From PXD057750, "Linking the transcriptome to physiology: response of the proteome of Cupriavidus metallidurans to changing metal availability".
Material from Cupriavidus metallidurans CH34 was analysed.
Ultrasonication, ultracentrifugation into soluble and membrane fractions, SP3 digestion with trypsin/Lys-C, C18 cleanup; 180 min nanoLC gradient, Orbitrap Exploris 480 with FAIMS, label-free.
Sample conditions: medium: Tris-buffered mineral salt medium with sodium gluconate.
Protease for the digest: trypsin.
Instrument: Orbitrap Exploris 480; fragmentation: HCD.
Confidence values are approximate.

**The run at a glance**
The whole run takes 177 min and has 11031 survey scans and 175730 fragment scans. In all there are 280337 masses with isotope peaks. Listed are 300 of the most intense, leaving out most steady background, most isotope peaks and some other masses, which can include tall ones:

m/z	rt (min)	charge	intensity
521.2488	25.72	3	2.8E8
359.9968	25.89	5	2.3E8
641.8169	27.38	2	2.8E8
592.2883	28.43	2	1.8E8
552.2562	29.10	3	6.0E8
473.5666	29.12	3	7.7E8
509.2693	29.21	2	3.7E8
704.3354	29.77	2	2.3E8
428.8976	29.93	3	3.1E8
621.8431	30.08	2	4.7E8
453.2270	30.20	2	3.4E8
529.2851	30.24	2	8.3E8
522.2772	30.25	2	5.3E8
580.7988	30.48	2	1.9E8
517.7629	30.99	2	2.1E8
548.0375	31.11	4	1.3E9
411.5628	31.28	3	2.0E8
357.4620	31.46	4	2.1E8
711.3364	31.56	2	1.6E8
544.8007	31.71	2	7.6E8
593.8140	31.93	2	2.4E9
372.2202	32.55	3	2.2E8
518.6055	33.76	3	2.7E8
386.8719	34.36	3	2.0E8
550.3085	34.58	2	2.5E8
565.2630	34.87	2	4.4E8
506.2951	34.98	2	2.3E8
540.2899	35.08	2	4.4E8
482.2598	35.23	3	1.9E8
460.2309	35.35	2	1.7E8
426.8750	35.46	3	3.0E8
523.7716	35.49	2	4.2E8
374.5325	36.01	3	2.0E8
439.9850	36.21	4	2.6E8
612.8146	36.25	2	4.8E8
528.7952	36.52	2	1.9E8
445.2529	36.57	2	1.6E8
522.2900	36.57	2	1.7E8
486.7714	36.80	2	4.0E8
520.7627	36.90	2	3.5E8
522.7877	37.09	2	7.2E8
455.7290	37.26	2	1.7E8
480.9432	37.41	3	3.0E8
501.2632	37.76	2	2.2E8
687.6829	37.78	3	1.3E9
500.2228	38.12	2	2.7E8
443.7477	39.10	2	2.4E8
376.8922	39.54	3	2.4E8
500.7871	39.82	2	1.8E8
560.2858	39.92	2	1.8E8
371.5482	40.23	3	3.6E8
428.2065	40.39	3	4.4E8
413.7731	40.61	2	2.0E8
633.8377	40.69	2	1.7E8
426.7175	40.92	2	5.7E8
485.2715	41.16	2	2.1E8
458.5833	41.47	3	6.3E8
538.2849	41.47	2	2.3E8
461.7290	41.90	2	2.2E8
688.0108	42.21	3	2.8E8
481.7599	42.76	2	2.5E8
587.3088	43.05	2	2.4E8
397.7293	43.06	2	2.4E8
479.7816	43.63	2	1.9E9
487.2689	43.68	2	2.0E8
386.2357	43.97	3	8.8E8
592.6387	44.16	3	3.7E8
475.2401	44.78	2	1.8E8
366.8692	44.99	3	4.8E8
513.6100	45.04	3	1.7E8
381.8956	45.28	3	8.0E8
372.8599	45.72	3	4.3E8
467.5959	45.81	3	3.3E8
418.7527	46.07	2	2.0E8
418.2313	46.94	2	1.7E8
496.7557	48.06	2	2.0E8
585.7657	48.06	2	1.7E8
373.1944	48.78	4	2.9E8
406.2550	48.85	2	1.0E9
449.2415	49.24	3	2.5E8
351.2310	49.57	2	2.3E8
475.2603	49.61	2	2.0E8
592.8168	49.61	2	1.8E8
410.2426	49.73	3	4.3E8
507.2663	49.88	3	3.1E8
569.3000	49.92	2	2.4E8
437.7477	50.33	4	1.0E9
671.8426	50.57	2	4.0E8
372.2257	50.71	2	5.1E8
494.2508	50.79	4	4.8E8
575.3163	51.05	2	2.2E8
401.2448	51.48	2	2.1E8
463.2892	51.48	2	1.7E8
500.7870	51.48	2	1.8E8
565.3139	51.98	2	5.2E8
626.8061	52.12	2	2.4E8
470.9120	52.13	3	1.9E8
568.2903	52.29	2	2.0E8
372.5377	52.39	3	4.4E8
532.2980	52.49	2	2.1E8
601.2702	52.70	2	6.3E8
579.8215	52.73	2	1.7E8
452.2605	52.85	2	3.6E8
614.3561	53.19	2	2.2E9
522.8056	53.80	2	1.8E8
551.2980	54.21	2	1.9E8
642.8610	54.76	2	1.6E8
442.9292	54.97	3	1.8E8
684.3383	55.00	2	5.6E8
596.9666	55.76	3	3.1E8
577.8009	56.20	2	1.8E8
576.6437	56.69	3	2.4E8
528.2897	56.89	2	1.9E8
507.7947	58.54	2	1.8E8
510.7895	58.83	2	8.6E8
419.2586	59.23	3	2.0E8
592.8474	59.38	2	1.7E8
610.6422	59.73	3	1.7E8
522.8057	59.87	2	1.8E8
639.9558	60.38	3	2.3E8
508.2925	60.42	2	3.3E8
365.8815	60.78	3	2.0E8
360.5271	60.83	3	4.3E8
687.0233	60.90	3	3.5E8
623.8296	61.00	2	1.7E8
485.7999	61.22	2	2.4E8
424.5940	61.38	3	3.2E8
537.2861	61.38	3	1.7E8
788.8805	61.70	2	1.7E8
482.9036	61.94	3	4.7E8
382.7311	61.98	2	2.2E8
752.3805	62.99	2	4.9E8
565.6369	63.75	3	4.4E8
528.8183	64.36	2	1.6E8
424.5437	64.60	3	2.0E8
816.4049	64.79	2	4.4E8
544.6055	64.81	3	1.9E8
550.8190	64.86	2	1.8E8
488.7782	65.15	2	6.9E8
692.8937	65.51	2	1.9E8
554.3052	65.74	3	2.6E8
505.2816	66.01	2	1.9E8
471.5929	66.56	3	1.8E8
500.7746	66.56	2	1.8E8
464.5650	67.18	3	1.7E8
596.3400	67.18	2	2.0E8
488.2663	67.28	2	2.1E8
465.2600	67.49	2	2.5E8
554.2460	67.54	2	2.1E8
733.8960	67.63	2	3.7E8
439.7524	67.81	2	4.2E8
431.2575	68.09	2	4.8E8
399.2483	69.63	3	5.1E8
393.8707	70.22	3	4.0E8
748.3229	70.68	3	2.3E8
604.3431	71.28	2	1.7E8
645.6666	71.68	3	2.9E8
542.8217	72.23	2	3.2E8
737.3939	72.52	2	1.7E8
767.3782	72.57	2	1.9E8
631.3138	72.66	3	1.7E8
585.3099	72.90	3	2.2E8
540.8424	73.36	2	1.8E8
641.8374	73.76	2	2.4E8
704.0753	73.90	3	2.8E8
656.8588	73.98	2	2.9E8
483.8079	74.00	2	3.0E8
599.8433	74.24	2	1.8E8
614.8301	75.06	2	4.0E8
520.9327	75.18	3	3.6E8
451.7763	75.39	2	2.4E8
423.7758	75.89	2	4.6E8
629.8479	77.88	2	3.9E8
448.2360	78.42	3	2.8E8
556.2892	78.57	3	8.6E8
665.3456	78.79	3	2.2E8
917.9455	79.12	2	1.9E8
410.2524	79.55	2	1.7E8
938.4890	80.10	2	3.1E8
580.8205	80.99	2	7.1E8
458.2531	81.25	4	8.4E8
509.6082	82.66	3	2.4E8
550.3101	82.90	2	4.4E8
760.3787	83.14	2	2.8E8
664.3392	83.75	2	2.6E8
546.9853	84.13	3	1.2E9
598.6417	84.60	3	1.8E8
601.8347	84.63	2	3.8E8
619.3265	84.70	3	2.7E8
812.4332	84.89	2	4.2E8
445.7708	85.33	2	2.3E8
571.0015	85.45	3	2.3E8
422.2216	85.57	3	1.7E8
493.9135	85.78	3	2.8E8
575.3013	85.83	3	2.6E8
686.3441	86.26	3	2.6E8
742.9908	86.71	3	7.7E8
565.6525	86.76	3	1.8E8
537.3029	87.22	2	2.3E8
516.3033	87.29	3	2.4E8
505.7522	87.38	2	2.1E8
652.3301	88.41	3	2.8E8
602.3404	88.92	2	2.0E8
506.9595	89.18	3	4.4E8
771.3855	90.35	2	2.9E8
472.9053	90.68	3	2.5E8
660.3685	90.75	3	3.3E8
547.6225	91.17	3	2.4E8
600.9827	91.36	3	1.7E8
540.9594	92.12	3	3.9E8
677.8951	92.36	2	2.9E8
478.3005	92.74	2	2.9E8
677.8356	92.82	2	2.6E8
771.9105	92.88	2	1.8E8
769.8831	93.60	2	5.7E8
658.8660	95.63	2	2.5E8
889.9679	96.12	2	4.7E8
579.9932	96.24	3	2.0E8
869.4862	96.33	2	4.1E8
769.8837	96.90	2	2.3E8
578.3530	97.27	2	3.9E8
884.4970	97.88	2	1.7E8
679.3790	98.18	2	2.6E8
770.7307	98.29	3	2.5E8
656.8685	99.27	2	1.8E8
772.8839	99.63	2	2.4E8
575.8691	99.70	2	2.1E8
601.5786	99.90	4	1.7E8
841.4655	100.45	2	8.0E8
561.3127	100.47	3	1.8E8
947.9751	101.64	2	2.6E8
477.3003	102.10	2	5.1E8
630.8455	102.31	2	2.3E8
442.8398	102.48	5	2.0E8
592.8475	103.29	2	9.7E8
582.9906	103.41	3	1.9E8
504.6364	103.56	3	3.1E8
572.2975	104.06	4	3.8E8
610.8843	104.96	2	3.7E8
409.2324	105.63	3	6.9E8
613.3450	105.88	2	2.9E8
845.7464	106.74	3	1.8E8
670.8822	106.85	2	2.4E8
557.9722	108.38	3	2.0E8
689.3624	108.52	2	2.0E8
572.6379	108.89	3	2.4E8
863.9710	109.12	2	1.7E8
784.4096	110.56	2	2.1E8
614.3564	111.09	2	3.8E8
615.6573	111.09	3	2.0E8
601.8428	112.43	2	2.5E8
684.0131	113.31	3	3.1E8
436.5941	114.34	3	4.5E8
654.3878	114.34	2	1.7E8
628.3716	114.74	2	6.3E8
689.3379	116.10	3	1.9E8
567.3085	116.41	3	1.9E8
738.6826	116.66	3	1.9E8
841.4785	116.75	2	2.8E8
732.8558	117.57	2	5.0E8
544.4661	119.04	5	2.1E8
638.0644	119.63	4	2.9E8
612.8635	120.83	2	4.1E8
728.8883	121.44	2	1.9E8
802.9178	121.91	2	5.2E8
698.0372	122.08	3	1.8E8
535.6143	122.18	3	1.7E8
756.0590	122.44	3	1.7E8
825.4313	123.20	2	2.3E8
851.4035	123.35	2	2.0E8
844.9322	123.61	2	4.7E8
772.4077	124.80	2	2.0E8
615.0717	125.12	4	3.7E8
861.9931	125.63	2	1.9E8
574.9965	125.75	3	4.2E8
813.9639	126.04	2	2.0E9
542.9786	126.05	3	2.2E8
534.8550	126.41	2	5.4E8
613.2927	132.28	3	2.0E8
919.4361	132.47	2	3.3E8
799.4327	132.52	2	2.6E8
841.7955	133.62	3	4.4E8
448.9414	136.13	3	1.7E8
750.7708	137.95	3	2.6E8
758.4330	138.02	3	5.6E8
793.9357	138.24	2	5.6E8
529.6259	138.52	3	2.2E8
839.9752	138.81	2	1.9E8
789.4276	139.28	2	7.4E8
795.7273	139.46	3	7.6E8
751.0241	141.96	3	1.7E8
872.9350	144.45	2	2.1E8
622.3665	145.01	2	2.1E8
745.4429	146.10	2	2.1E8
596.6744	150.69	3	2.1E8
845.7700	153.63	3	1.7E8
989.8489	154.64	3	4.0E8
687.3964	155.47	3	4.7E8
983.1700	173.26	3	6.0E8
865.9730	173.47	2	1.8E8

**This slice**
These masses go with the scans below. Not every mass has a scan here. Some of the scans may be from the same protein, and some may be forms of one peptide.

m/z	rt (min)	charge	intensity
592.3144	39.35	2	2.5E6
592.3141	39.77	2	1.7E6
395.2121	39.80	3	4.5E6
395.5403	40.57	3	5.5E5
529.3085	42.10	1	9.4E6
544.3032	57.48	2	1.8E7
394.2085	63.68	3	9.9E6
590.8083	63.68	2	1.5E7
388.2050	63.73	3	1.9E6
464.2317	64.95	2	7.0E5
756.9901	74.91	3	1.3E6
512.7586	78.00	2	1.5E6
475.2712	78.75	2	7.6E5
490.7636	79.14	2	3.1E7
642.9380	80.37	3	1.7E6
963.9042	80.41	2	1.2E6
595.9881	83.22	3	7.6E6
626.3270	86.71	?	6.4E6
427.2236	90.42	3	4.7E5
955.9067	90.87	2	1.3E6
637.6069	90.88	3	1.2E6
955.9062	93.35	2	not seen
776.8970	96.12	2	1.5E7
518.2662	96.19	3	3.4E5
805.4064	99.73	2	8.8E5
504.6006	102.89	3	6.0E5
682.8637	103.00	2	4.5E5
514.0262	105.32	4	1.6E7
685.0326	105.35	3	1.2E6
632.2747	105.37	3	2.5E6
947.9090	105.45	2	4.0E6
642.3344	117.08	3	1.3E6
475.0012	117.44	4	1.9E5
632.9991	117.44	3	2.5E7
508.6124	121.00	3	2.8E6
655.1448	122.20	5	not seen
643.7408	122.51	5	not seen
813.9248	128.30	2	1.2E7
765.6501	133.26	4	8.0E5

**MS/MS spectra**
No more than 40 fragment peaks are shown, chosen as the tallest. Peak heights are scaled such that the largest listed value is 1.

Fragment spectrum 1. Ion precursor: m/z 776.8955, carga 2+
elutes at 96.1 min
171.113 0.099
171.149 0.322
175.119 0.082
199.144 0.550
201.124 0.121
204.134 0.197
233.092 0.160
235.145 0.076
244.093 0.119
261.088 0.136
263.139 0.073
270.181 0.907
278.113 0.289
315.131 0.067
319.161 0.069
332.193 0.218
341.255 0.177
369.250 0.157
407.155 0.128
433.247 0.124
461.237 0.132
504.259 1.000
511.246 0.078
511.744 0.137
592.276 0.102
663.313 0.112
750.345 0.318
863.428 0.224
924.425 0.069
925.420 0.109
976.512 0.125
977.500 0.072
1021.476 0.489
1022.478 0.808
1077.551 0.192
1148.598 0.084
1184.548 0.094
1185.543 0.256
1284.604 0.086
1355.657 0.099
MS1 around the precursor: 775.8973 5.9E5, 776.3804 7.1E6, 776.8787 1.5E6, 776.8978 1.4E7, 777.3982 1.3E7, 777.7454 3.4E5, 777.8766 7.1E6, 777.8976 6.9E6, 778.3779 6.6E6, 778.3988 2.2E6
Putative peptide: VVAVYPGTFDPMTR - 99%
Marked peaks:
m/z 171.113: internal VA
m/z 171.149: a2
m/z 175.119: y1
m/z 199.144: b2
m/z 235.145: internal VY-CO
m/z 263.139: internal VY
m/z 270.181: b3
m/z 341.255: a4
m/z 369.250: b4
m/z 433.247: internal VAVY
m/z 504.259: y4
m/z 511.246: y9^2
m/z 924.425: y8
m/z 1021.476: y9
m/z 1184.548: y10

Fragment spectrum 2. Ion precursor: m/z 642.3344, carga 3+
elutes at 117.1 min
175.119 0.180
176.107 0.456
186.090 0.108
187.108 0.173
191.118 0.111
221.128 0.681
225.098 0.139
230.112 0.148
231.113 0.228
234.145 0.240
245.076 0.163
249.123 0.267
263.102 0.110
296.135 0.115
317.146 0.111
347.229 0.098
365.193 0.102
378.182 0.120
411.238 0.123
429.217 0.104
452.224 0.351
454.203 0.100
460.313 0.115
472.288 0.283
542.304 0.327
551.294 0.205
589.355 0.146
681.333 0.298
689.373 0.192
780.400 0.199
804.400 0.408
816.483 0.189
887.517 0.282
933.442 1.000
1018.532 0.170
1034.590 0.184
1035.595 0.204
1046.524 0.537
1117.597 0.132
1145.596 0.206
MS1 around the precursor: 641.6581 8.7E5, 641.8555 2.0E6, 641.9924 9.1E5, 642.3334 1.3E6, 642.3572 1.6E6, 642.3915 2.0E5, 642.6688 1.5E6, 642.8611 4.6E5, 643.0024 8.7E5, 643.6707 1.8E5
Putative peptide: RASNIFDELVVGVAHSPN - 99%
Marked peaks:
m/z 230.112: y2
m/z 296.135: internal AHS
m/z 317.146: y3
m/z 365.193: internal GVAH
m/z 429.217: b4
m/z 454.203: y4
m/z 542.304: b5
m/z 681.333: y7
m/z 689.373: b6
m/z 780.400: y8
m/z 804.400: b7
m/z 933.442: b8
m/z 1018.532: a9
m/z 1046.524: b9
m/z 1117.597: a10
m/z 1145.596: b10

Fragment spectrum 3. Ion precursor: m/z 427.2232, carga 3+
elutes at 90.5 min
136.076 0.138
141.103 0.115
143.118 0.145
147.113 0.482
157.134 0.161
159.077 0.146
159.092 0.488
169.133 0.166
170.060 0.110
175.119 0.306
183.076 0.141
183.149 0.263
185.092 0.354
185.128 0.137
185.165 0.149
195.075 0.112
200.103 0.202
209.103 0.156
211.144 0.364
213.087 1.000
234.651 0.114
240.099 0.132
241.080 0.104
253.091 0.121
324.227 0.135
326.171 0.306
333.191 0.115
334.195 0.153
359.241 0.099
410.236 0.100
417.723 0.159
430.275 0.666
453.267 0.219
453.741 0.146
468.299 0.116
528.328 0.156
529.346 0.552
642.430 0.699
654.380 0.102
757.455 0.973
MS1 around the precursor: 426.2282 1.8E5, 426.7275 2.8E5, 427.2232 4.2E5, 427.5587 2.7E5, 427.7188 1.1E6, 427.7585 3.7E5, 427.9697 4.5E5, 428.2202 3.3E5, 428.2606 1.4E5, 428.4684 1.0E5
Putative peptide: not identified

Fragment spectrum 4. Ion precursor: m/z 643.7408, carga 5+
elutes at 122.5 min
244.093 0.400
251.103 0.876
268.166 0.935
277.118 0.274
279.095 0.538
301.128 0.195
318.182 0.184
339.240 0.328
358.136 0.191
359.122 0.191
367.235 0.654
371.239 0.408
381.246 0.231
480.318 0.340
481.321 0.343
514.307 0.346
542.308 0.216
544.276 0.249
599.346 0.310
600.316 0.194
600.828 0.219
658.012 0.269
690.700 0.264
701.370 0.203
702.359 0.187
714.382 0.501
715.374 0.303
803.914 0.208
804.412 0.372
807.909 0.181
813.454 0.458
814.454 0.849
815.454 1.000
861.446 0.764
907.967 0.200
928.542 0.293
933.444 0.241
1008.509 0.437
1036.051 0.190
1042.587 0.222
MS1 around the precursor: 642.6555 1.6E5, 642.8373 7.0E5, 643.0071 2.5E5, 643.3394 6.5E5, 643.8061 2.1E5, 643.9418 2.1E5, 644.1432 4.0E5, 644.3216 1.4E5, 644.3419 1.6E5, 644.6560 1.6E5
Against scan 2, the neutral mass is about 1289.69 Da heavier. The peaks in common include scan 2's b5, b7 and b8.
Putative peptide: RASNIFDELVVGVAHSPNKRPFFSLEER - 75%
Marked peaks:
m/z 514.307: a5
m/z 542.308: b5
m/z 690.700: y18^3
m/z 803.914: y13^2
m/z 804.412: b7
m/z 861.446: b23^3
m/z 907.967: y15^2
m/z 933.444: b8
Another precursor seems to contribute: DYFFDLDPVR [z=2] - b2 279.095, y3 371.239, y5 599.346, y6 714.382, y8 1008.509

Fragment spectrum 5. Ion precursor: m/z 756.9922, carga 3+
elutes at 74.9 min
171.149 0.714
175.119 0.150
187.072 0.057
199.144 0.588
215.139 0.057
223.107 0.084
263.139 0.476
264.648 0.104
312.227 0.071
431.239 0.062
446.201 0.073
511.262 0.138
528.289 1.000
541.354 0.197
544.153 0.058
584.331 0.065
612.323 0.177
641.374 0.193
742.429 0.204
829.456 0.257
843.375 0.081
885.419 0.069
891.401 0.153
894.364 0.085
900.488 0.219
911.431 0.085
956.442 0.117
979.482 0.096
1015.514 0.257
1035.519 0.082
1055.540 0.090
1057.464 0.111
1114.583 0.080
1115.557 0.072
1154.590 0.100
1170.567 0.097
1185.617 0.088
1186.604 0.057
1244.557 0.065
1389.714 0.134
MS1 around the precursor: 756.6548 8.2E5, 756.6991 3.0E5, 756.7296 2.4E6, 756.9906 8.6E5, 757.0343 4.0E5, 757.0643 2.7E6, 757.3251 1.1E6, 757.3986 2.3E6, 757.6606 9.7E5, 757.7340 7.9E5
Putative peptide: no reliable match
A peptide near this m/z would explain some peaks: VVITSQNHGFAVDASTLPANAR [z=3] - y1 175.119, b2 199.144, b3 312.227, y4 431.239, y5 528.289, y6 641.374, y8 829.456, y9 900.488, y10 1015.514, y11 1114.583, b11 1154.590, y12 1185.617, y14 1389.714

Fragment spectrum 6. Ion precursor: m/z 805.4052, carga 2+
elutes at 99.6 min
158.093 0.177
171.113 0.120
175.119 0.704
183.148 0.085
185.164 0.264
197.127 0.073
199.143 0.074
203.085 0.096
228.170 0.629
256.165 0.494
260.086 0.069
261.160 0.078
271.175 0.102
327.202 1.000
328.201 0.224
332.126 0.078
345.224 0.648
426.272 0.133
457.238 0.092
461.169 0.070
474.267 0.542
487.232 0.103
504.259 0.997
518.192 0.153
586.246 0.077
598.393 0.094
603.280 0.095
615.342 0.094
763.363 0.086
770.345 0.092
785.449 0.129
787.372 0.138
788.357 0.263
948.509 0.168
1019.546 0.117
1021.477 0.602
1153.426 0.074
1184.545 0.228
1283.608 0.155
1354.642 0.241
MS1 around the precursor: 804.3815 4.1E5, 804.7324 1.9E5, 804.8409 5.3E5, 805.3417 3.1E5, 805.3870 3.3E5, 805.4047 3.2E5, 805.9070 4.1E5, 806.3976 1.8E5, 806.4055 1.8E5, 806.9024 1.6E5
Putative peptide: (cam)-VVAVYPGTFDPMTR - 35%
Marked peaks:
m/z 158.093: y1-NH3
m/z 171.113: internal VA
m/z 175.119: y1
m/z 228.170: a2
m/z 256.165: b2
m/z 327.202: b3
m/z 426.272: b4
m/z 487.232: y4-NH3
m/z 504.259: y4
m/z 1021.477: y9
m/z 1184.545: y10
m/z 1283.608: y11
m/z 1354.642: y12

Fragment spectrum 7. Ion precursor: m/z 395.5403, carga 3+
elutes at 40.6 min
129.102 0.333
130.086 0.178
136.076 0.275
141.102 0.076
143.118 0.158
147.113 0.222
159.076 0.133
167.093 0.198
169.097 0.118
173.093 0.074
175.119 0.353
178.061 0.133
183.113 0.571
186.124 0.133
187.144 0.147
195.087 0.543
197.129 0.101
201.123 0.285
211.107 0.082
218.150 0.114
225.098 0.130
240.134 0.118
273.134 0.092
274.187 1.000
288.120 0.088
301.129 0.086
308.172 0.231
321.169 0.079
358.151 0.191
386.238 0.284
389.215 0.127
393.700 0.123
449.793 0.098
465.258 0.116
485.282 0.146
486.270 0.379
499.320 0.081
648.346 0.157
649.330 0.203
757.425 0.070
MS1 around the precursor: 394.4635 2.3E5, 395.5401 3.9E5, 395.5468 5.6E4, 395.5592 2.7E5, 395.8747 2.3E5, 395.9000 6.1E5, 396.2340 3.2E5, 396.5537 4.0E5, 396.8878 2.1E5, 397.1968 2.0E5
Putative peptide: EVLGHYPN(deam)VR - 99%
Marked peaks:
m/z 136.076: immonium Y
m/z 175.119: y1
m/z 201.123: a2
m/z 211.107: b2-H2O
m/z 274.187: y2
m/z 308.172: internal LGH
m/z 358.151: internal GHY
m/z 389.215: y3
m/z 393.700: y6^2
m/z 486.270: y4
m/z 649.330: y5

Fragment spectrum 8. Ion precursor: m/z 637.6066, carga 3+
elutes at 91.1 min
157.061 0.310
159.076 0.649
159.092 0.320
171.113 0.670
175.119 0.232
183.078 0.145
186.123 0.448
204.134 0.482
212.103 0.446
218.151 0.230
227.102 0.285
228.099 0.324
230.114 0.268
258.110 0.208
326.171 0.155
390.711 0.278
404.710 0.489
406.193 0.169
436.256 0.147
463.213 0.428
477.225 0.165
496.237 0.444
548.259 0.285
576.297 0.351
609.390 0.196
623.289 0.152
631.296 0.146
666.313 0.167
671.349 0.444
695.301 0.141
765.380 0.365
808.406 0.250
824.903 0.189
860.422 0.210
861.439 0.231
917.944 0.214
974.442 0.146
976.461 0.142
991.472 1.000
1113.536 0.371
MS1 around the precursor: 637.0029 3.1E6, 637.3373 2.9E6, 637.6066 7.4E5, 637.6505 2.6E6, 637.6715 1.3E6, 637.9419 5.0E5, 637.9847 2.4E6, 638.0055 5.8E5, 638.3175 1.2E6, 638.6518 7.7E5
Putative peptide: AVSDFEYEFQM(ox)AGMNR - 90%
Marked peaks:
m/z 171.113: b2
m/z 175.119: y1
m/z 477.225: y4
m/z 548.259: y5
m/z 631.296: y6-CH4SO
m/z 695.301: y6

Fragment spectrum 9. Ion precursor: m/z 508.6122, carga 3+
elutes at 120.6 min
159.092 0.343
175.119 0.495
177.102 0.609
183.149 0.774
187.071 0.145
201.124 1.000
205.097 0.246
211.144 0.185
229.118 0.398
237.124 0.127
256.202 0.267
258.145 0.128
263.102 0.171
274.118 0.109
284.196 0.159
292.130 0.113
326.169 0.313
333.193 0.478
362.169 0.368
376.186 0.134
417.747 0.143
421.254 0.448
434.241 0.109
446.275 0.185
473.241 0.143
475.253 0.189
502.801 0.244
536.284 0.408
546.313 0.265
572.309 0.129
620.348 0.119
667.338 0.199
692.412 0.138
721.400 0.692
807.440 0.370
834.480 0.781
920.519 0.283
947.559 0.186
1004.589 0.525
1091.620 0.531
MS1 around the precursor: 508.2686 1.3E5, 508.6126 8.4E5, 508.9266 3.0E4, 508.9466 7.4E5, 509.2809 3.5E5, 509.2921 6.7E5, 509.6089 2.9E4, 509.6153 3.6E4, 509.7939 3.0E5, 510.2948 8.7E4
Putative peptide: VEGFSGLLK(cam)DFVR - 90%
Marked peaks:
m/z 175.119: y1
m/z 177.102: internal GF-CO
m/z 187.071: internal EG
m/z 201.124: a2
m/z 205.097: internal GF
m/z 229.118: b2
m/z 258.145: a3
m/z 263.102: internal DF
m/z 274.118: internal GFS-H2O
m/z 284.196: internal GLL
m/z 292.130: internal GFS
m/z 362.169: internal DFV
m/z 417.747: y6^2
m/z 421.254: y3
m/z 502.801: y8^2
m/z 536.284: y4
m/z 546.313: y9^2
m/z 721.400: y5
m/z 834.480: y6
m/z 947.559: y7
m/z 1004.589: y8
m/z 1091.620: y9

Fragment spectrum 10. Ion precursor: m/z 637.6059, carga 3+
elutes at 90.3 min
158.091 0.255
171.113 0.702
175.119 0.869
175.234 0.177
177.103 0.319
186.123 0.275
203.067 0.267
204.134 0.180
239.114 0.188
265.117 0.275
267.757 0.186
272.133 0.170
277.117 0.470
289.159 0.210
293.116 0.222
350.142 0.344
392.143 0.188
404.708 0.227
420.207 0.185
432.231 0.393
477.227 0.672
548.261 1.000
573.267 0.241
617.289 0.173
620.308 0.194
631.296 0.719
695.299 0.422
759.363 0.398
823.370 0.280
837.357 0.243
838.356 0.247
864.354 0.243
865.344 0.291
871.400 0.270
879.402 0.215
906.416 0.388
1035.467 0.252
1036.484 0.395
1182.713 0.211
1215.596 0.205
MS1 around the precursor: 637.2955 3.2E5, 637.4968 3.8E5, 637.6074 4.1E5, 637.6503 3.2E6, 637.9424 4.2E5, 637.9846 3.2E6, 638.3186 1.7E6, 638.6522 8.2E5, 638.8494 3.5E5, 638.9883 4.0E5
The same precursor as scan 8. The peaks in common include scan 8's b2, y1, y4, y5 and y6.
Putative peptide: AVSDFEYEFQM(ox)AGMNR - 99%
Marked peaks:
m/z 158.091: y1-NH3
m/z 171.113: b2
m/z 175.119: y1
m/z 239.114: y4^2
m/z 272.133: y2-NH3
m/z 289.159: y2
m/z 392.143: internal DFE
m/z 420.207: y3
m/z 477.227: y4
m/z 548.261: y5
m/z 631.296: y6-CH4SO
m/z 695.299: y6
m/z 823.370: y7
m/z 1035.467: y9-CH4SO

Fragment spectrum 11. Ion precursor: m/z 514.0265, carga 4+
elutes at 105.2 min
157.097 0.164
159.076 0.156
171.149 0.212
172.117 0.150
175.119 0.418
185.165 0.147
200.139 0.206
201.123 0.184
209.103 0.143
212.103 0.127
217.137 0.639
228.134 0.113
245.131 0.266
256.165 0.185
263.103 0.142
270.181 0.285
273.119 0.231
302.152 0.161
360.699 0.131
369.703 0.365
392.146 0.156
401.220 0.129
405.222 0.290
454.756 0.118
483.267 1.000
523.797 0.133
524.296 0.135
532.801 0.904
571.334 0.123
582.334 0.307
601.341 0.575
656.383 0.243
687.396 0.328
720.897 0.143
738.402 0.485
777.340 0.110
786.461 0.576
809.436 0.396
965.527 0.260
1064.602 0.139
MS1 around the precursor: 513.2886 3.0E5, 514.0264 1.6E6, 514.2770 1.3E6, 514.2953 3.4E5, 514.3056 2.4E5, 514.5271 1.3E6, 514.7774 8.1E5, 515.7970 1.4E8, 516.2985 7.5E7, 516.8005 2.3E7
Putative peptide: ASNIFDELVVGVAHSPNKR - 99%
Marked peaks:
m/z 157.097: internal VG
m/z 159.076: b2
m/z 175.119: y1
m/z 200.139: internal NI-CO
m/z 209.103: internal AH
m/z 212.103: internal PN
m/z 228.134: internal NI
m/z 256.165: internal VVG
m/z 263.103: internal FD
m/z 273.119: b3
m/z 360.699: y6-H2O^2
m/z 369.703: y6^2
m/z 392.146: internal FDE
m/z 405.222: y7^2
m/z 454.756: y8^2
m/z 483.267: y9^2
m/z 523.797: y10-H2O^2
m/z 524.296: y10-H2O^2 iso1
m/z 532.801: y10^2
m/z 582.334: y11^2
m/z 601.341: y5
m/z 738.402: y6
m/z 777.340: b7
m/z 809.436: y7
m/z 965.527: y9
m/z 1064.602: y10

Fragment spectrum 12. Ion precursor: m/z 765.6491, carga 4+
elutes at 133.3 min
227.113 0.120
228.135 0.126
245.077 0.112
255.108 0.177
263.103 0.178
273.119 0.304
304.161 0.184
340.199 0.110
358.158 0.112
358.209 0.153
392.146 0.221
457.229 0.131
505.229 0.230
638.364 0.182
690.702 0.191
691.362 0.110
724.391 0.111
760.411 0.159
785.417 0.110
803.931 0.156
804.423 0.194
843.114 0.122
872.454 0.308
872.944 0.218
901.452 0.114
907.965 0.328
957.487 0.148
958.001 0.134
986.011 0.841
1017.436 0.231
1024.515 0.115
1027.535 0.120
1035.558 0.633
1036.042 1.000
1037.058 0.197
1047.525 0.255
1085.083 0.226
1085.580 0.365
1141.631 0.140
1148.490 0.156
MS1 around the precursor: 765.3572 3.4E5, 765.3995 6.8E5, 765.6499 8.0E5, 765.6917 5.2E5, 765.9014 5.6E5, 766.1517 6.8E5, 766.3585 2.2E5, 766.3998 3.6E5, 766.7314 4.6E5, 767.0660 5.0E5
Putative peptide: ASNIFDELVVGVAHSPNKRPFFSLEER at M+1 - 99%
Marked peaks:
m/z 228.135: internal NI
m/z 245.077: internal DE
m/z 255.108: b3-H2O
m/z 263.103: internal FD
m/z 273.119: b3
m/z 304.161: y2
m/z 340.199: internal PNK
m/z 392.146: internal FDE
m/z 457.229: internal DELV
m/z 505.229: internal IFDE
m/z 690.702: y18^3
m/z 760.411: y12^2
m/z 803.931: y13^2
m/z 804.423: y21^3
m/z 872.454: y14^2
m/z 907.965: y15^2
m/z 957.487: y16^2
m/z 986.011: y17^2
m/z 1024.515: y8
m/z 1035.558: y18^2
m/z 1085.083: y19^2
m/z 1085.580: y19^2 iso1
m/z 1141.631: y20^2

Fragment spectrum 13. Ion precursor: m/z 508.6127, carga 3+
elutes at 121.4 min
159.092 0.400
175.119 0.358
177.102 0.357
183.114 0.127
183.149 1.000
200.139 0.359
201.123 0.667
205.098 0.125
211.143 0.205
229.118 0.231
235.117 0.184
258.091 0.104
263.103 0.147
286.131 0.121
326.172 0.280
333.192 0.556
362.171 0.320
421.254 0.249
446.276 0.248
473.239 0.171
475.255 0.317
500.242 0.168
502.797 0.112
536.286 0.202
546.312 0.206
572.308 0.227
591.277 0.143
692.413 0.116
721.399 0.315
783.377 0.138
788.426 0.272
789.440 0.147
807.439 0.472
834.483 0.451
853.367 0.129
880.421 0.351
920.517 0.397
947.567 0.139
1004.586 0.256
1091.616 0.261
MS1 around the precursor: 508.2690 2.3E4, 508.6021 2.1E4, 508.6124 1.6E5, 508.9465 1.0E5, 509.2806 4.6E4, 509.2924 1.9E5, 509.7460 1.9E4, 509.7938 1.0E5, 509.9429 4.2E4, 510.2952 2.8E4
The same precursor as scan 9. Shared peaks include that scan's y4, y5, y6, y7, y8, y8^2, y9 and y9^2.
Putative peptide: VEGFSGLLK(cam)DFVR - 90%
Marked peaks:
m/z 175.119: y1
m/z 201.123: a2
m/z 229.118: b2
m/z 362.171: internal DFV
m/z 421.254: y3
m/z 502.797: y8^2
m/z 536.286: y4
m/z 546.312: y9^2
m/z 721.399: y5
m/z 834.483: y6
m/z 947.567: y7
m/z 1004.586: y8
m/z 1091.616: y9

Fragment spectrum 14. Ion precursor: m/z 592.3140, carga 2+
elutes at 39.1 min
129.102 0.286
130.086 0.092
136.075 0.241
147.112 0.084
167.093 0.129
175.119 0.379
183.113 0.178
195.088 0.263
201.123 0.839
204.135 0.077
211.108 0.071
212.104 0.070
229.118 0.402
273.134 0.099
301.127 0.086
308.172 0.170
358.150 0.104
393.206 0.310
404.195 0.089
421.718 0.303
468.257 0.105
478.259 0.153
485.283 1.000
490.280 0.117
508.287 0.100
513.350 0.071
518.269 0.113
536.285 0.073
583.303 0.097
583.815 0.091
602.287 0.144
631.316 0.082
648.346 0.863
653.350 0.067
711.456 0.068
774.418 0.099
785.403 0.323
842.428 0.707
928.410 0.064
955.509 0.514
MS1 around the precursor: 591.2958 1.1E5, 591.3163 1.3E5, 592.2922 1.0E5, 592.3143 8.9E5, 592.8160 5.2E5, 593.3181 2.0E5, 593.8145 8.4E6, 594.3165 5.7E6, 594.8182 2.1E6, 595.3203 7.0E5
Compared with scan 7, this peptide measures about 0.99 Da lighter. The peaks in common include that scan's y1. Shifted by that mass, divided by the ion's charge: scan 7's y4 to 485.283, y5 to 648.346, y6^2 to 393.206.
Putative peptide: EVLGHYPNVR - 99%
Marked peaks:
m/z 136.075: immonium Y
m/z 167.093: internal GH-CO
m/z 175.119: y1
m/z 195.088: internal GH
m/z 201.123: a2
m/z 211.108: b2-H2O
m/z 212.104: internal PN
m/z 229.118: b2
m/z 273.134: internal HY-CO
m/z 301.127: internal HY
m/z 308.172: internal LGH
m/z 358.150: internal GHY
m/z 393.206: y6^2
m/z 421.718: y7^2
m/z 468.257: y4-NH3
m/z 478.259: y8^2
m/z 485.283: y4
m/z 508.287: a5
m/z 518.269: b5-H2O
m/z 536.285: b5
m/z 631.316: y5-NH3
m/z 648.346: y5
m/z 785.403: y6
m/z 842.428: y7
m/z 955.509: y8

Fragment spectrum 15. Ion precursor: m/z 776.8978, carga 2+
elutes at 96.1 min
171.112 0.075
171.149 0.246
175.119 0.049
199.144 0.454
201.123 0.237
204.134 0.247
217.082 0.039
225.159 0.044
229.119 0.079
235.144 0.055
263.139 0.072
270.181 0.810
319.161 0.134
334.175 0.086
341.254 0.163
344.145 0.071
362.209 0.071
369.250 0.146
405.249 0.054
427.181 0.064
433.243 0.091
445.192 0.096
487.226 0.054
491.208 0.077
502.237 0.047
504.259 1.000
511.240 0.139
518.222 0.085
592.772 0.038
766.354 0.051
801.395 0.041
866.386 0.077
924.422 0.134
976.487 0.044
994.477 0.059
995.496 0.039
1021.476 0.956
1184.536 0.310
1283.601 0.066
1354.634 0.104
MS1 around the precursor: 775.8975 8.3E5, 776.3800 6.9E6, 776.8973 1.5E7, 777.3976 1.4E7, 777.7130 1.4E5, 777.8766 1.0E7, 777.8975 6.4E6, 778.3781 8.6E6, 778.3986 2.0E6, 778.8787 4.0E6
The same precursor as scan 1 and at about the same time. Recurring here: that scan's b3, b4, y1, y4, y8, y9, y9^2 and y10.
Putative peptide: VVAVYPGTFDPMTR - 99%
Marked peaks:
m/z 171.112: internal VA
m/z 171.149: a2
m/z 175.119: y1
m/z 199.144: b2
m/z 235.144: internal VY-CO
m/z 263.139: internal VY
m/z 270.181: b3
m/z 334.175: internal AVY
m/z 341.254: a4
m/z 369.250: b4
m/z 433.243: internal VAVY
m/z 502.237: y9-H2O^2
m/z 504.259: y4
m/z 511.240: y9^2
m/z 518.222: internal PGTFD
m/z 592.772: y10^2
m/z 766.354: y6
m/z 924.422: y8
m/z 1021.476: y9
m/z 1184.536: y10
m/z 1283.601: y11
m/z 1354.634: y12

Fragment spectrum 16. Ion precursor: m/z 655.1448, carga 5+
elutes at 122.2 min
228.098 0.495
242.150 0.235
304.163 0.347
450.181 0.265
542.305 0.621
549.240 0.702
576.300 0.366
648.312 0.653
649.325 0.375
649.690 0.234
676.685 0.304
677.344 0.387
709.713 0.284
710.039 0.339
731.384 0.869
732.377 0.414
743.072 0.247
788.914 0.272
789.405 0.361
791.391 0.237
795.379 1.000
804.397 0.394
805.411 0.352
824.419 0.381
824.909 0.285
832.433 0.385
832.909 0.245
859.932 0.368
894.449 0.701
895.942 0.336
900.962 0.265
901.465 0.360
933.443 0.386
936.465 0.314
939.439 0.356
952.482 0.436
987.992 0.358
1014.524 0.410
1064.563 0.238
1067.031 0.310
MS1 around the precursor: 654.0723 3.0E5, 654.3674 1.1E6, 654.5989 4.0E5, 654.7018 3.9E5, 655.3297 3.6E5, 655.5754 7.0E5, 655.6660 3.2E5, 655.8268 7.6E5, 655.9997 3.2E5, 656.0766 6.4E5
Putative peptide: RASNIFDELVVGVAHSPNK(cam)RPFFSLEER - 35%
Marked peaks:
m/z 304.163: y2
m/z 542.305: b5
m/z 676.685: y17^3
m/z 709.713: y18^3
m/z 731.384: y11-H2O^2
m/z 788.914: y12^2
m/z 804.397: b7
m/z 832.433: y13^2
m/z 900.962: y14^2
m/z 901.465: y14^2 iso1
m/z 933.443: b8
m/z 1014.524: y17^2

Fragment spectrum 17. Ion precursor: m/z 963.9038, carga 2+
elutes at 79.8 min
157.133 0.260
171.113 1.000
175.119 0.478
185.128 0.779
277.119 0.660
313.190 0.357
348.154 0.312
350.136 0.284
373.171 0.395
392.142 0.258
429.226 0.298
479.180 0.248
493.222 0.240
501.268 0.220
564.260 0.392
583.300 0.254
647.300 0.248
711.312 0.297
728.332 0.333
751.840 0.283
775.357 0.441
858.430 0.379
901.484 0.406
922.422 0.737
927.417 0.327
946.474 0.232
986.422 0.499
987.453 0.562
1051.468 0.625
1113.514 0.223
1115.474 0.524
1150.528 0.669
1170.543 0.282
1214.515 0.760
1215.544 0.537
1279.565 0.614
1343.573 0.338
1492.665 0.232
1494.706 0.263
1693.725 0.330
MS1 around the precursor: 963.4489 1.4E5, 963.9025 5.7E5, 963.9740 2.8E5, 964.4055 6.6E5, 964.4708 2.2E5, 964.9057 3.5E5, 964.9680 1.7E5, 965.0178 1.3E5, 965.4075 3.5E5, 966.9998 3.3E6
Compared with scan 8, this peptide measures about 16.00 Da heavier. Recurring here: scan 8's b2 and y1. Shifted by that mass: scan 8's y4 to 493.222, y5 to 564.260.
Putative peptide: AVSDFEYEFQM(ox)AGM(ox)NR - 90%
Marked peaks:
m/z 171.113: b2
m/z 175.119: y1
m/z 350.136: internal SDF
m/z 373.171: b4
m/z 479.180: internal SDFE
m/z 493.222: y4
m/z 564.260: y5
m/z 775.357: y7-CH4SO
m/z 922.422: y8-CH4SO
m/z 986.422: y8
m/z 1051.468: y9-CH4SO
m/z 1115.474: y9
m/z 1343.573: y11-CH4SO

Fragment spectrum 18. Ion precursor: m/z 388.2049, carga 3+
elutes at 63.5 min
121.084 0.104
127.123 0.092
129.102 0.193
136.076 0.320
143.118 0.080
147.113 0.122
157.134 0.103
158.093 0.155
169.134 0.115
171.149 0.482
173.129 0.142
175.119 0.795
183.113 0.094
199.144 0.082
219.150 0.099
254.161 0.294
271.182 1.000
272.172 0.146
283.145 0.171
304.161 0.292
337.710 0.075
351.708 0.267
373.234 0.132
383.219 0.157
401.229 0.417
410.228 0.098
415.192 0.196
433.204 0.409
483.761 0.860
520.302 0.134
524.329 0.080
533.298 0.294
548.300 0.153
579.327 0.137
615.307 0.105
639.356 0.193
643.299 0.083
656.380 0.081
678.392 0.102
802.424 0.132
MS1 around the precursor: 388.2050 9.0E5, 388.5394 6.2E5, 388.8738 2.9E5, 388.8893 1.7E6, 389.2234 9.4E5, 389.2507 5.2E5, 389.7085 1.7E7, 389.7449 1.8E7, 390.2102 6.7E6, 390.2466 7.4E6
Putative peptide: RPFFS(-h2o)LEER - 85%
Marked peaks:
m/z 158.093: y1-NH3
m/z 175.119: y1
m/z 254.161: b2
m/z 304.161: y2
m/z 373.234: a3
m/z 383.219: b3-H2O
m/z 401.229: b3
m/z 415.192: y3-H2O
m/z 433.204: y3
m/z 520.302: a4
m/z 548.300: b4
m/z 615.307: y5

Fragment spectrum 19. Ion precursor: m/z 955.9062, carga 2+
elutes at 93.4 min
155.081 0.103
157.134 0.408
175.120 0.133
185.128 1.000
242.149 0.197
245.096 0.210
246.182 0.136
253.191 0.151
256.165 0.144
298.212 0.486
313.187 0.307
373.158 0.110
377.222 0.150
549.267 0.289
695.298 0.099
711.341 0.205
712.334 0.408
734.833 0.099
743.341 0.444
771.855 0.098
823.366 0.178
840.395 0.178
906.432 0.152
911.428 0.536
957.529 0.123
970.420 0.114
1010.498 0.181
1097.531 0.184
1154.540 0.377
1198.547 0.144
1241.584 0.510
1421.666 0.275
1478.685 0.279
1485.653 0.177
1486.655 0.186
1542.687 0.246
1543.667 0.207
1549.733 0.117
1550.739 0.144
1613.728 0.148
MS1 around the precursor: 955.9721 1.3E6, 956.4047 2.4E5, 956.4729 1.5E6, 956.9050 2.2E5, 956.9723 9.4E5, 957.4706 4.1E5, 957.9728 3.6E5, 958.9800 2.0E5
The same neutral mass as scan 10, in a different charge state, but 3 min later. The peaks in common include that scan's y1, y6 and y7.
Putative peptide: AVSDFEYEFQM(ox)AGMNR - 60%; AVSDFEYEFQMAGM(ox)NR - 30%
Localization is not certain.
Marked peaks, taking the likeliest candidate:
m/z 175.120: y1
m/z 695.298: y6
m/z 823.366: y7
m/z 970.420: y8
Another precursor seems to contribute: IAIAGPM(ox)SGSVAQYGDMVK [z=2] - b2 185.128, y2 246.182, b3 298.212, y3 377.222, y5 549.267, y6 712.334, y7 840.395, y8 911.428, y9 1010.498, y10 1097.531, y12 1241.584, y15 1542.687, y16 1613.728

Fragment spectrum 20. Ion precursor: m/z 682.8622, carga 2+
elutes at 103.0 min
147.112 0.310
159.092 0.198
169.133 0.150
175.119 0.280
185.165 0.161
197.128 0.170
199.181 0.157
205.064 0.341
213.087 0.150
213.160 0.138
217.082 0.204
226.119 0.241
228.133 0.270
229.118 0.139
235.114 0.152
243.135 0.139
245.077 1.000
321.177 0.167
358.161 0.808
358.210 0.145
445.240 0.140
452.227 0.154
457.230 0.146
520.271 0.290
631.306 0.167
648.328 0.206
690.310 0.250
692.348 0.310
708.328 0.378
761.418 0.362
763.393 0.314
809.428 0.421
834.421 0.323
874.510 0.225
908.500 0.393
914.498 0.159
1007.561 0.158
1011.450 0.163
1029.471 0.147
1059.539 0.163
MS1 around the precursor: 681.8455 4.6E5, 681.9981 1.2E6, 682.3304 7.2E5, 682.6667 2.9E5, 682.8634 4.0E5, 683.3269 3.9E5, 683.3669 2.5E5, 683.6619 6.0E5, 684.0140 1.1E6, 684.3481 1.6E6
Putative peptide: DELVVGVAHSPNK - 99%
Marked peaks:
m/z 147.112: y1
m/z 217.082: a2
m/z 228.133: internal GVA
m/z 245.077: b2
m/z 358.161: b3
m/z 358.210: y3
m/z 445.240: y4
m/z 457.230: b4
m/z 809.428: y8
m/z 908.500: y9
m/z 1007.561: y10

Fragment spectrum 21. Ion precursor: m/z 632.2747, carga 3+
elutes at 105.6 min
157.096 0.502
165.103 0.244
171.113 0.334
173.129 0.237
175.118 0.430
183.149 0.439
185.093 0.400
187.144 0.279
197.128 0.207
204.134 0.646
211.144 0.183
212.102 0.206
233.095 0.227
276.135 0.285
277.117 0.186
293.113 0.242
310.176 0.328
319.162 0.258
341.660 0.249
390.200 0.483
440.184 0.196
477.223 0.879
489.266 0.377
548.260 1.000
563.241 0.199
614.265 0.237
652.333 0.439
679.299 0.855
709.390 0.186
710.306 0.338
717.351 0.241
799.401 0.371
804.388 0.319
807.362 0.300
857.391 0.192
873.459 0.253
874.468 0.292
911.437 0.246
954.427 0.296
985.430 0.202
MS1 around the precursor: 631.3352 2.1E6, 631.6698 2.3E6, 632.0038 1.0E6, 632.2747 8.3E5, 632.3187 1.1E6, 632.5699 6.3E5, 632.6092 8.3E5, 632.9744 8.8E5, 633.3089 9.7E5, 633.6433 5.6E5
Relative to scan 10, this peptide measures about 15.99 Da lighter. Recurring here: scan 10's b2, y1, y4 and y5. Shifted by that mass: that scan's y6 to 679.299, y7 to 807.362.
Putative peptide: AVSDFEYEFQMAGMNR - 90%
Marked peaks:
m/z 171.113: b2
m/z 175.118: y1
m/z 440.184: internal FEY
m/z 477.223: y4
m/z 548.260: y5
m/z 679.299: y6
m/z 807.362: y7
m/z 954.427: y8
Another precursor seems to contribute: LPPC(cam)HAFFQFYVADGK [z=3] - y2 204.134, b2 211.144, y3 319.162, y4 390.200, y5 489.266, y6 652.333, y7 799.401

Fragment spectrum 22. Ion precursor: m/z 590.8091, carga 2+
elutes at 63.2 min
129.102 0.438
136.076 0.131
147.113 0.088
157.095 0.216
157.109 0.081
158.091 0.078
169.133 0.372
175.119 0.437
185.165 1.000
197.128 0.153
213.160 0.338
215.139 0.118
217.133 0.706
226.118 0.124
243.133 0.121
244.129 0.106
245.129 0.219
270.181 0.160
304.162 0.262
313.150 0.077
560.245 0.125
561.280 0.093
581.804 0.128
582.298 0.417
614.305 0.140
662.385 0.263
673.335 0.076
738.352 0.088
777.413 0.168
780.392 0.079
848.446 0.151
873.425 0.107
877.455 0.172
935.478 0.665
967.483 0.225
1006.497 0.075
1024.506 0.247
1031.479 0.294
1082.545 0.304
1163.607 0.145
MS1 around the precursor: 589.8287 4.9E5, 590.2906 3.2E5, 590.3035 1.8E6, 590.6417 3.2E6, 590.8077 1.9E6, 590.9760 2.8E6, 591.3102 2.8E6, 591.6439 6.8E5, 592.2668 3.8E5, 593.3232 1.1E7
Putative peptide: RPFFSLEER - 99%
Marked peaks:
m/z 157.109: y1-H2O
m/z 158.091: y1-NH3
m/z 175.119: y1
m/z 304.162: y2
m/z 581.804: precursor-H2O^2
m/z 582.298: precursor-NH3^2
m/z 780.392: y6
m/z 877.455: b7
m/z 1006.497: b8
m/z 1024.506: y8
Another precursor seems to contribute: PFSADSVTSLR [z=2] - b2 245.129, y6 662.385, y7 777.413, y8 848.446, y9 935.478, y10 1082.545

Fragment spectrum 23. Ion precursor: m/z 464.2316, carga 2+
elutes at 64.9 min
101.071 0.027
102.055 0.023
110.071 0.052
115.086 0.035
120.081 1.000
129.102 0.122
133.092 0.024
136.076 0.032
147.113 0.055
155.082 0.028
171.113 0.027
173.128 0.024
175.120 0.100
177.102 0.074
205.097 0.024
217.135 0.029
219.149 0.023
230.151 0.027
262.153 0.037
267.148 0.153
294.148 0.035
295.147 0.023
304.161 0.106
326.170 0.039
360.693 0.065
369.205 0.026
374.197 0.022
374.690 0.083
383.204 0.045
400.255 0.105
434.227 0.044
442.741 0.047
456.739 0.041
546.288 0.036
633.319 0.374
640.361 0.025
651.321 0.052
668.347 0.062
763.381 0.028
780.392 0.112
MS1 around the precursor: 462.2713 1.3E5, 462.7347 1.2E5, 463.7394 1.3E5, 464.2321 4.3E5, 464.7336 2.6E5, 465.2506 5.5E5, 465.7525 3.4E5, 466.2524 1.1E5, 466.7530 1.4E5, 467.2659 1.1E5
Compared with scan 22, this peptide measures about 253.15 Da lighter. Recurring here: scan 22's y1, y2 and y6.
Putative peptide: FFSLEER - 95%
Marked peaks:
m/z 102.055: immonium E
m/z 120.081: immonium F
m/z 175.120: y1
m/z 267.148: a2
m/z 295.147: b2
m/z 304.161: y2
m/z 546.288: y4
m/z 633.319: y5
m/z 780.392: y6

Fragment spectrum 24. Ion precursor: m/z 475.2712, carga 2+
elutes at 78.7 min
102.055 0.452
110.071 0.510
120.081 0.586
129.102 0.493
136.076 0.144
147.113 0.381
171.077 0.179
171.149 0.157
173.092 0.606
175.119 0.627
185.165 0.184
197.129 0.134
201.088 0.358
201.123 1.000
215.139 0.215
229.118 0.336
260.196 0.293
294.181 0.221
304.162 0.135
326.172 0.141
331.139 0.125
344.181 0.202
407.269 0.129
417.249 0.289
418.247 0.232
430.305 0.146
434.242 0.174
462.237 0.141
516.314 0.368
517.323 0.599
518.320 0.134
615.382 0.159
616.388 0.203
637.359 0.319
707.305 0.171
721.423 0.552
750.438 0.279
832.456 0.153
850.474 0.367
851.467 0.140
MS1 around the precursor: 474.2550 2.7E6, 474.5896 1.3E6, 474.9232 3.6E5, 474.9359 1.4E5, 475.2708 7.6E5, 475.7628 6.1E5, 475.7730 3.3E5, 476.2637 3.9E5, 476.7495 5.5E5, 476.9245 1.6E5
Against scan 9, this peptide measures about 574.29 Da lighter. Shared peaks include scan 9's b2. Moved by the same mass: that scan's y5 to 147.113 (y1 here), y6 to 260.196 (y2 here), y8 to 430.305 (y4 here).
Putative peptide: VEGFSGLLK - 99%
Marked peaks:
m/z 102.055: immonium E
m/z 120.081: immonium F
m/z 129.102: y1-H2O
m/z 147.113: y1
m/z 201.123: a2
m/z 229.118: b2
m/z 260.196: y2
m/z 430.305: y4
m/z 721.423: y7
m/z 832.456: y8-H2O
m/z 850.474: y8

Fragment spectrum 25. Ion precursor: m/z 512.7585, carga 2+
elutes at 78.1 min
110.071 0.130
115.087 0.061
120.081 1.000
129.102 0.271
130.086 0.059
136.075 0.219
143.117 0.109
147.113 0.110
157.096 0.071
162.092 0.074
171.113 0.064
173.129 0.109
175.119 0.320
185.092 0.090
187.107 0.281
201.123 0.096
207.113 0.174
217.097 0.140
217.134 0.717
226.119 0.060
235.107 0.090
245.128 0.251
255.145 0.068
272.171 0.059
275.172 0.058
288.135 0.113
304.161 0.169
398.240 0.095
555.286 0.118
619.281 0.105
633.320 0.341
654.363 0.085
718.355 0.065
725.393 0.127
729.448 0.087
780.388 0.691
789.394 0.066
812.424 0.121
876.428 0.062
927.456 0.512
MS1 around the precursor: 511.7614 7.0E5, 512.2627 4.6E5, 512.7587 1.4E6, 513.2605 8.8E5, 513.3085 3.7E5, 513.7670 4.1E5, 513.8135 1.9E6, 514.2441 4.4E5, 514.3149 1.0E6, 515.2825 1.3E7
Against scan 23, the neutral mass is about 97.05 Da heavier. The peaks in common include scan 23's y1, y2, y5 and y6.
Putative peptide: PFFSLEER - 99%
Marked peaks:
m/z 120.081: immonium F
m/z 173.129: internal SL-CO
m/z 175.119: y1
m/z 201.123: internal SL
m/z 207.113: internal FS-CO
m/z 217.097: internal FS-H2O
m/z 217.134: a2
m/z 235.107: internal FS
m/z 245.128: b2
m/z 304.161: y2
m/z 633.320: y5
m/z 780.388: y6
m/z 927.456: y7

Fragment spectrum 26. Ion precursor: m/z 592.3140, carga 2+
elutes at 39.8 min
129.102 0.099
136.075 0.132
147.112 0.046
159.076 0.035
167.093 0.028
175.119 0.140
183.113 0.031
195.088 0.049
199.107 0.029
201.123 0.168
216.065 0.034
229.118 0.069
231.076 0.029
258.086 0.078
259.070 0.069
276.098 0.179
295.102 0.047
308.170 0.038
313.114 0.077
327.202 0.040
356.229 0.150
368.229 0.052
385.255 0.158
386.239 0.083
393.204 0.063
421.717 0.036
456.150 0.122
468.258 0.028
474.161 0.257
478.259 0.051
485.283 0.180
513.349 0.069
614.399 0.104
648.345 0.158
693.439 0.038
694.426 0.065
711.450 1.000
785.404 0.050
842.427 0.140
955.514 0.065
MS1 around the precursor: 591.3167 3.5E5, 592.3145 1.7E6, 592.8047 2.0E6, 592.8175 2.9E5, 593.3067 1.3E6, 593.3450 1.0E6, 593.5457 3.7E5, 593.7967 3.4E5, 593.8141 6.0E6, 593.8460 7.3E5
Same precursor as scan 14. Recurring here: that scan's y4, y5, y6, y6^2, y7, y7^2, y8 and y8^2.
Putative peptide: EVLGHYPNVR - 99%
Marked peaks:
m/z 136.075: immonium Y
m/z 175.119: y1
m/z 201.123: a2
m/z 229.118: b2
m/z 308.170: internal LGH
m/z 393.204: y6^2
m/z 421.717: y7^2
m/z 468.258: y4-NH3
m/z 478.259: y8^2
m/z 485.283: y4
m/z 648.345: y5
m/z 785.404: y6
m/z 842.427: y7
m/z 955.514: y8

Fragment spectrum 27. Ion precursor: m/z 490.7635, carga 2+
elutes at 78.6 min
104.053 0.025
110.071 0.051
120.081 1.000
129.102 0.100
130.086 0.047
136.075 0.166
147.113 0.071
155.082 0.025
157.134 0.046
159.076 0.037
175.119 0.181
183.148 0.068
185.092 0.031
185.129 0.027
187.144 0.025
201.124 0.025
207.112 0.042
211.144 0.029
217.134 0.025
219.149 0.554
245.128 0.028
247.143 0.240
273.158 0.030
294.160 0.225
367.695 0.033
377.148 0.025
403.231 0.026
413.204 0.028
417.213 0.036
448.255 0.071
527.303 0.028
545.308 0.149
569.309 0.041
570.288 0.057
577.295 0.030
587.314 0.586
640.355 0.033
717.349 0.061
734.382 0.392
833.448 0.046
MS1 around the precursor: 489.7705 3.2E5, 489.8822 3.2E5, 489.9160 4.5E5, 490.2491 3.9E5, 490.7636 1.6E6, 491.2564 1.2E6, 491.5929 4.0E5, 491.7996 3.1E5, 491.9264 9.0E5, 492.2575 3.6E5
Putative peptide: FVFPSVER - 99%
Marked peaks:
m/z 120.081: immonium F
m/z 175.119: y1
m/z 185.092: internal PS
m/z 217.134: internal FP-CO
m/z 219.149: a2
m/z 245.128: internal FP
m/z 247.143: b2
m/z 294.160: y5^2
m/z 367.695: y6^2
m/z 403.231: y3
m/z 413.204: internal PSVE
m/z 569.309: y5-H2O
m/z 570.288: y5-NH3
m/z 587.314: y5
m/z 717.349: y6-NH3
m/z 734.382: y6
m/z 833.448: y7

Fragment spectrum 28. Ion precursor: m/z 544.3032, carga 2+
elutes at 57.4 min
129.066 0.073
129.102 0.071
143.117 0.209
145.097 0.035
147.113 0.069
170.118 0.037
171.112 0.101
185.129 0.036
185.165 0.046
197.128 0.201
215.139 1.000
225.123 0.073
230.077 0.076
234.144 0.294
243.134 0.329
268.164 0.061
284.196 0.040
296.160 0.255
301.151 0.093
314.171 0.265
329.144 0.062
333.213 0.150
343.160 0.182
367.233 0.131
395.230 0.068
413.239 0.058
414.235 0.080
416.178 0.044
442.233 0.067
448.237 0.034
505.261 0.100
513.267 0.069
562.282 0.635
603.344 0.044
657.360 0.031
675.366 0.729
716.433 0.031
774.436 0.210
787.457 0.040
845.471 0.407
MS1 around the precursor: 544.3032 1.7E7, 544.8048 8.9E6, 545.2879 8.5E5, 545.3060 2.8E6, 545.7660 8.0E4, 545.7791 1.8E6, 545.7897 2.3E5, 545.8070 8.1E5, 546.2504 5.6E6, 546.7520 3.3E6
Putative peptide: EIAVLGGDVSK - 99%
Marked peaks:
m/z 129.102: y1-H2O
m/z 143.117: internal AV-CO
m/z 147.113: y1
m/z 171.112: internal AV
m/z 185.129: internal IA
m/z 215.139: a2
m/z 225.123: b2-H2O
m/z 230.077: internal GGD
m/z 234.144: y2
m/z 243.134: b2
m/z 284.196: internal IAV
m/z 296.160: b3-H2O
m/z 314.171: b3
m/z 329.144: internal GGDV
m/z 333.213: y3
m/z 343.160: internal LGGD
m/z 395.230: b4-H2O
m/z 413.239: b4
m/z 414.235: y9-H2O^2
m/z 448.237: y4
m/z 505.261: y5
m/z 562.282: y6
m/z 657.360: y7-H2O
m/z 675.366: y7
m/z 774.436: y8
m/z 845.471: y9

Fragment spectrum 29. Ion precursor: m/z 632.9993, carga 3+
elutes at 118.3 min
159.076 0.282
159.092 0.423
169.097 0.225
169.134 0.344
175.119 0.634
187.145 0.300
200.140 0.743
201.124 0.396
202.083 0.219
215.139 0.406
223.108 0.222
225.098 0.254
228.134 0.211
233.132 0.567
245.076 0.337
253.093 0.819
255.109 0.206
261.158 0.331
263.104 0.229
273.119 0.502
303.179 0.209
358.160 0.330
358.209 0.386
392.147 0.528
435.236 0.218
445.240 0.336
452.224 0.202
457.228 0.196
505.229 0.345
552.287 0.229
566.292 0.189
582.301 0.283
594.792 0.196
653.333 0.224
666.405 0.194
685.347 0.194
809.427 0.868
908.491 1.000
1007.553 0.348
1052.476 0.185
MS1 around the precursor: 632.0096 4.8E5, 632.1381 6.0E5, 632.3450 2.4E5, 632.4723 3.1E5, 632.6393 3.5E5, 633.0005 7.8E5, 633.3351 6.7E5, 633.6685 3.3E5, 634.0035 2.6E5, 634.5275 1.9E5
Against scan 11, the neutral mass is about 156.10 Da lighter. The peaks in common include scan 11's b2 and b3. Shifted by that mass: that scan's y5 to 445.240 (y4 here), y6 to 582.301 (y5 here), y7 to 653.333 (y6 here), y9 to 809.427 (y8 here), y10 to 908.491 (y9 here).
Putative peptide: ASNIFDELVVGVAHSPNK - 99%
Marked peaks:
m/z 159.076: b2
m/z 228.134: internal GVA
m/z 255.109: b3-H2O
m/z 261.158: y2
m/z 273.119: b3
m/z 358.160: internal DEL
m/z 358.209: y3
m/z 392.147: internal FDE
m/z 445.240: y4
m/z 457.228: internal DELV
m/z 505.229: internal IFDE
m/z 582.301: y5
m/z 653.333: y6
m/z 809.427: y8
m/z 908.491: y9
m/z 1007.553: y10

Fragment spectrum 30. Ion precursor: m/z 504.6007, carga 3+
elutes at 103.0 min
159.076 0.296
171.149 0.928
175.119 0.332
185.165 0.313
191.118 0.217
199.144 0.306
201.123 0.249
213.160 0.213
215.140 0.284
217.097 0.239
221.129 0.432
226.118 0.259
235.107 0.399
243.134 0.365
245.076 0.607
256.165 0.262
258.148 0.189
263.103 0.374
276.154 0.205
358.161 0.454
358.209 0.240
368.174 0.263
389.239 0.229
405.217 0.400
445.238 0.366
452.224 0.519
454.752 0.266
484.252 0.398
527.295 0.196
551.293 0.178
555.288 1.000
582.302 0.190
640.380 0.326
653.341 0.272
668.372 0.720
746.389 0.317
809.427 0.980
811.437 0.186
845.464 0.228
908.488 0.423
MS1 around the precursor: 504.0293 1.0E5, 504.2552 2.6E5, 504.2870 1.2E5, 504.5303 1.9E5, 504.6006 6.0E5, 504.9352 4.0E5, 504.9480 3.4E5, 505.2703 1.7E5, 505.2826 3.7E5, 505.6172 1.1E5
Relative to scan 20, the neutral mass is about 147.07 Da heavier. Shared peaks include scan 20's y3, y4, y8 and y9.
Putative peptide: FDELVVGVAHSPNK - 99%
Marked peaks:
m/z 235.107: a2
m/z 256.165: internal VVG
m/z 263.103: b2
m/z 358.161: internal DEL
m/z 358.209: y3
m/z 405.217: y8^2
m/z 445.238: y4
m/z 454.752: y9^2
m/z 582.302: y5
m/z 653.341: y6
m/z 809.427: y8
m/z 908.488: y9

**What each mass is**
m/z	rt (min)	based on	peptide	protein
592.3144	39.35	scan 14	EVLGHYPNVR	coaD
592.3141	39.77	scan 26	EVLGHYPNVR	coaD
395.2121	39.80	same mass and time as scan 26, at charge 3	EVLGHYPNVR	coaD
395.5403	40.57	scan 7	EVLGHYPN(deam)VR	coaD
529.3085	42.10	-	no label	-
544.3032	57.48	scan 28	EIAVLGGDVSK	coaD
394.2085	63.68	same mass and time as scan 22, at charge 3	RPFFSLEER	coaD
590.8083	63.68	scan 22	RPFFSLEER	coaD
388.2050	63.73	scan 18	RPFFS(-h2o)LEER	coaD
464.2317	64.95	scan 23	FFSLEER	coaD
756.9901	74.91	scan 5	no label	-
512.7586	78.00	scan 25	PFFSLEER	coaD
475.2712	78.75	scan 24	VEGFSGLLK	coaD
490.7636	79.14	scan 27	FVFPSVER	coaD
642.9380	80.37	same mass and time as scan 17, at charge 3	AVSDFEYEFQM(ox)AGM(ox)NR	coaD
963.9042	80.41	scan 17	AVSDFEYEFQM(ox)AGM(ox)NR	coaD
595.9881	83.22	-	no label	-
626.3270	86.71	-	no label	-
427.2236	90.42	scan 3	no label	-
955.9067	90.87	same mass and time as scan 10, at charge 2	AVSDFEYEFQM(ox)AGMNR	coaD
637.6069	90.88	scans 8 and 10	AVSDFEYEFQM(ox)AGMNR	coaD
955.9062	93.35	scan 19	AVSDFEYEFQM(ox)AGMNR (site uncertain)	coaD
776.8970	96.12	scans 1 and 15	VVAVYPGTFDPMTR	coaD
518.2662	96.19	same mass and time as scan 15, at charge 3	VVAVYPGTFDPMTR	coaD
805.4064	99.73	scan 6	(cam)-VVAVYPGTFDPMTR (only a guess)	coaD, if the peptide is right
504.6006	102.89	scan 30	FDELVVGVAHSPNK	coaD
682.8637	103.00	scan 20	DELVVGVAHSPNK	coaD
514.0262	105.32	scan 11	ASNIFDELVVGVAHSPNKR	coaD
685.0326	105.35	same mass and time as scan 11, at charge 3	ASNIFDELVVGVAHSPNKR	coaD
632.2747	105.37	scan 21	AVSDFEYEFQMAGMNR	coaD
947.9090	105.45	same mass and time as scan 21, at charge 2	AVSDFEYEFQMAGMNR	coaD
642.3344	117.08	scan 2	RASNIFDELVVGVAHSPN	coaD
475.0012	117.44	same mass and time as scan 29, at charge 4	ASNIFDELVVGVAHSPNK	coaD
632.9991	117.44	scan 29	ASNIFDELVVGVAHSPNK	coaD
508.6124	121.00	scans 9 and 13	VEGFSGLLK(cam)DFVR	coaD
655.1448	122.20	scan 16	RASNIFDELVVGVAHSPNK(cam)RPFFSLEER (only a guess)	coaD, if the peptide is right
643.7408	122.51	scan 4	RASNIFDELVVGVAHSPNKRPFFSLEER (uncertain)	coaD, if the peptide is right
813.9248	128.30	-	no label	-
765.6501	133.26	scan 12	ASNIFDELVVGVAHSPNKRPFFSLEER at M+1	coaD

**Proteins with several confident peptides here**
- Scans 1, 2, 7, 8, 9, 10, 11, 12, 13, 14, 15, 17, 18, 19, 20, 21, 22, 23, 24, 25, 26, 27, 28, 29 and 30: 16 peptides of Phosphopantetheine adenylyltransferase (coaD, Q1LRQ5). These scans cover residues 2-15, 23-50, 56-78, 91-106 and 133-151 of its 161 residues. Scans 4, 6 and 16 may belong here too.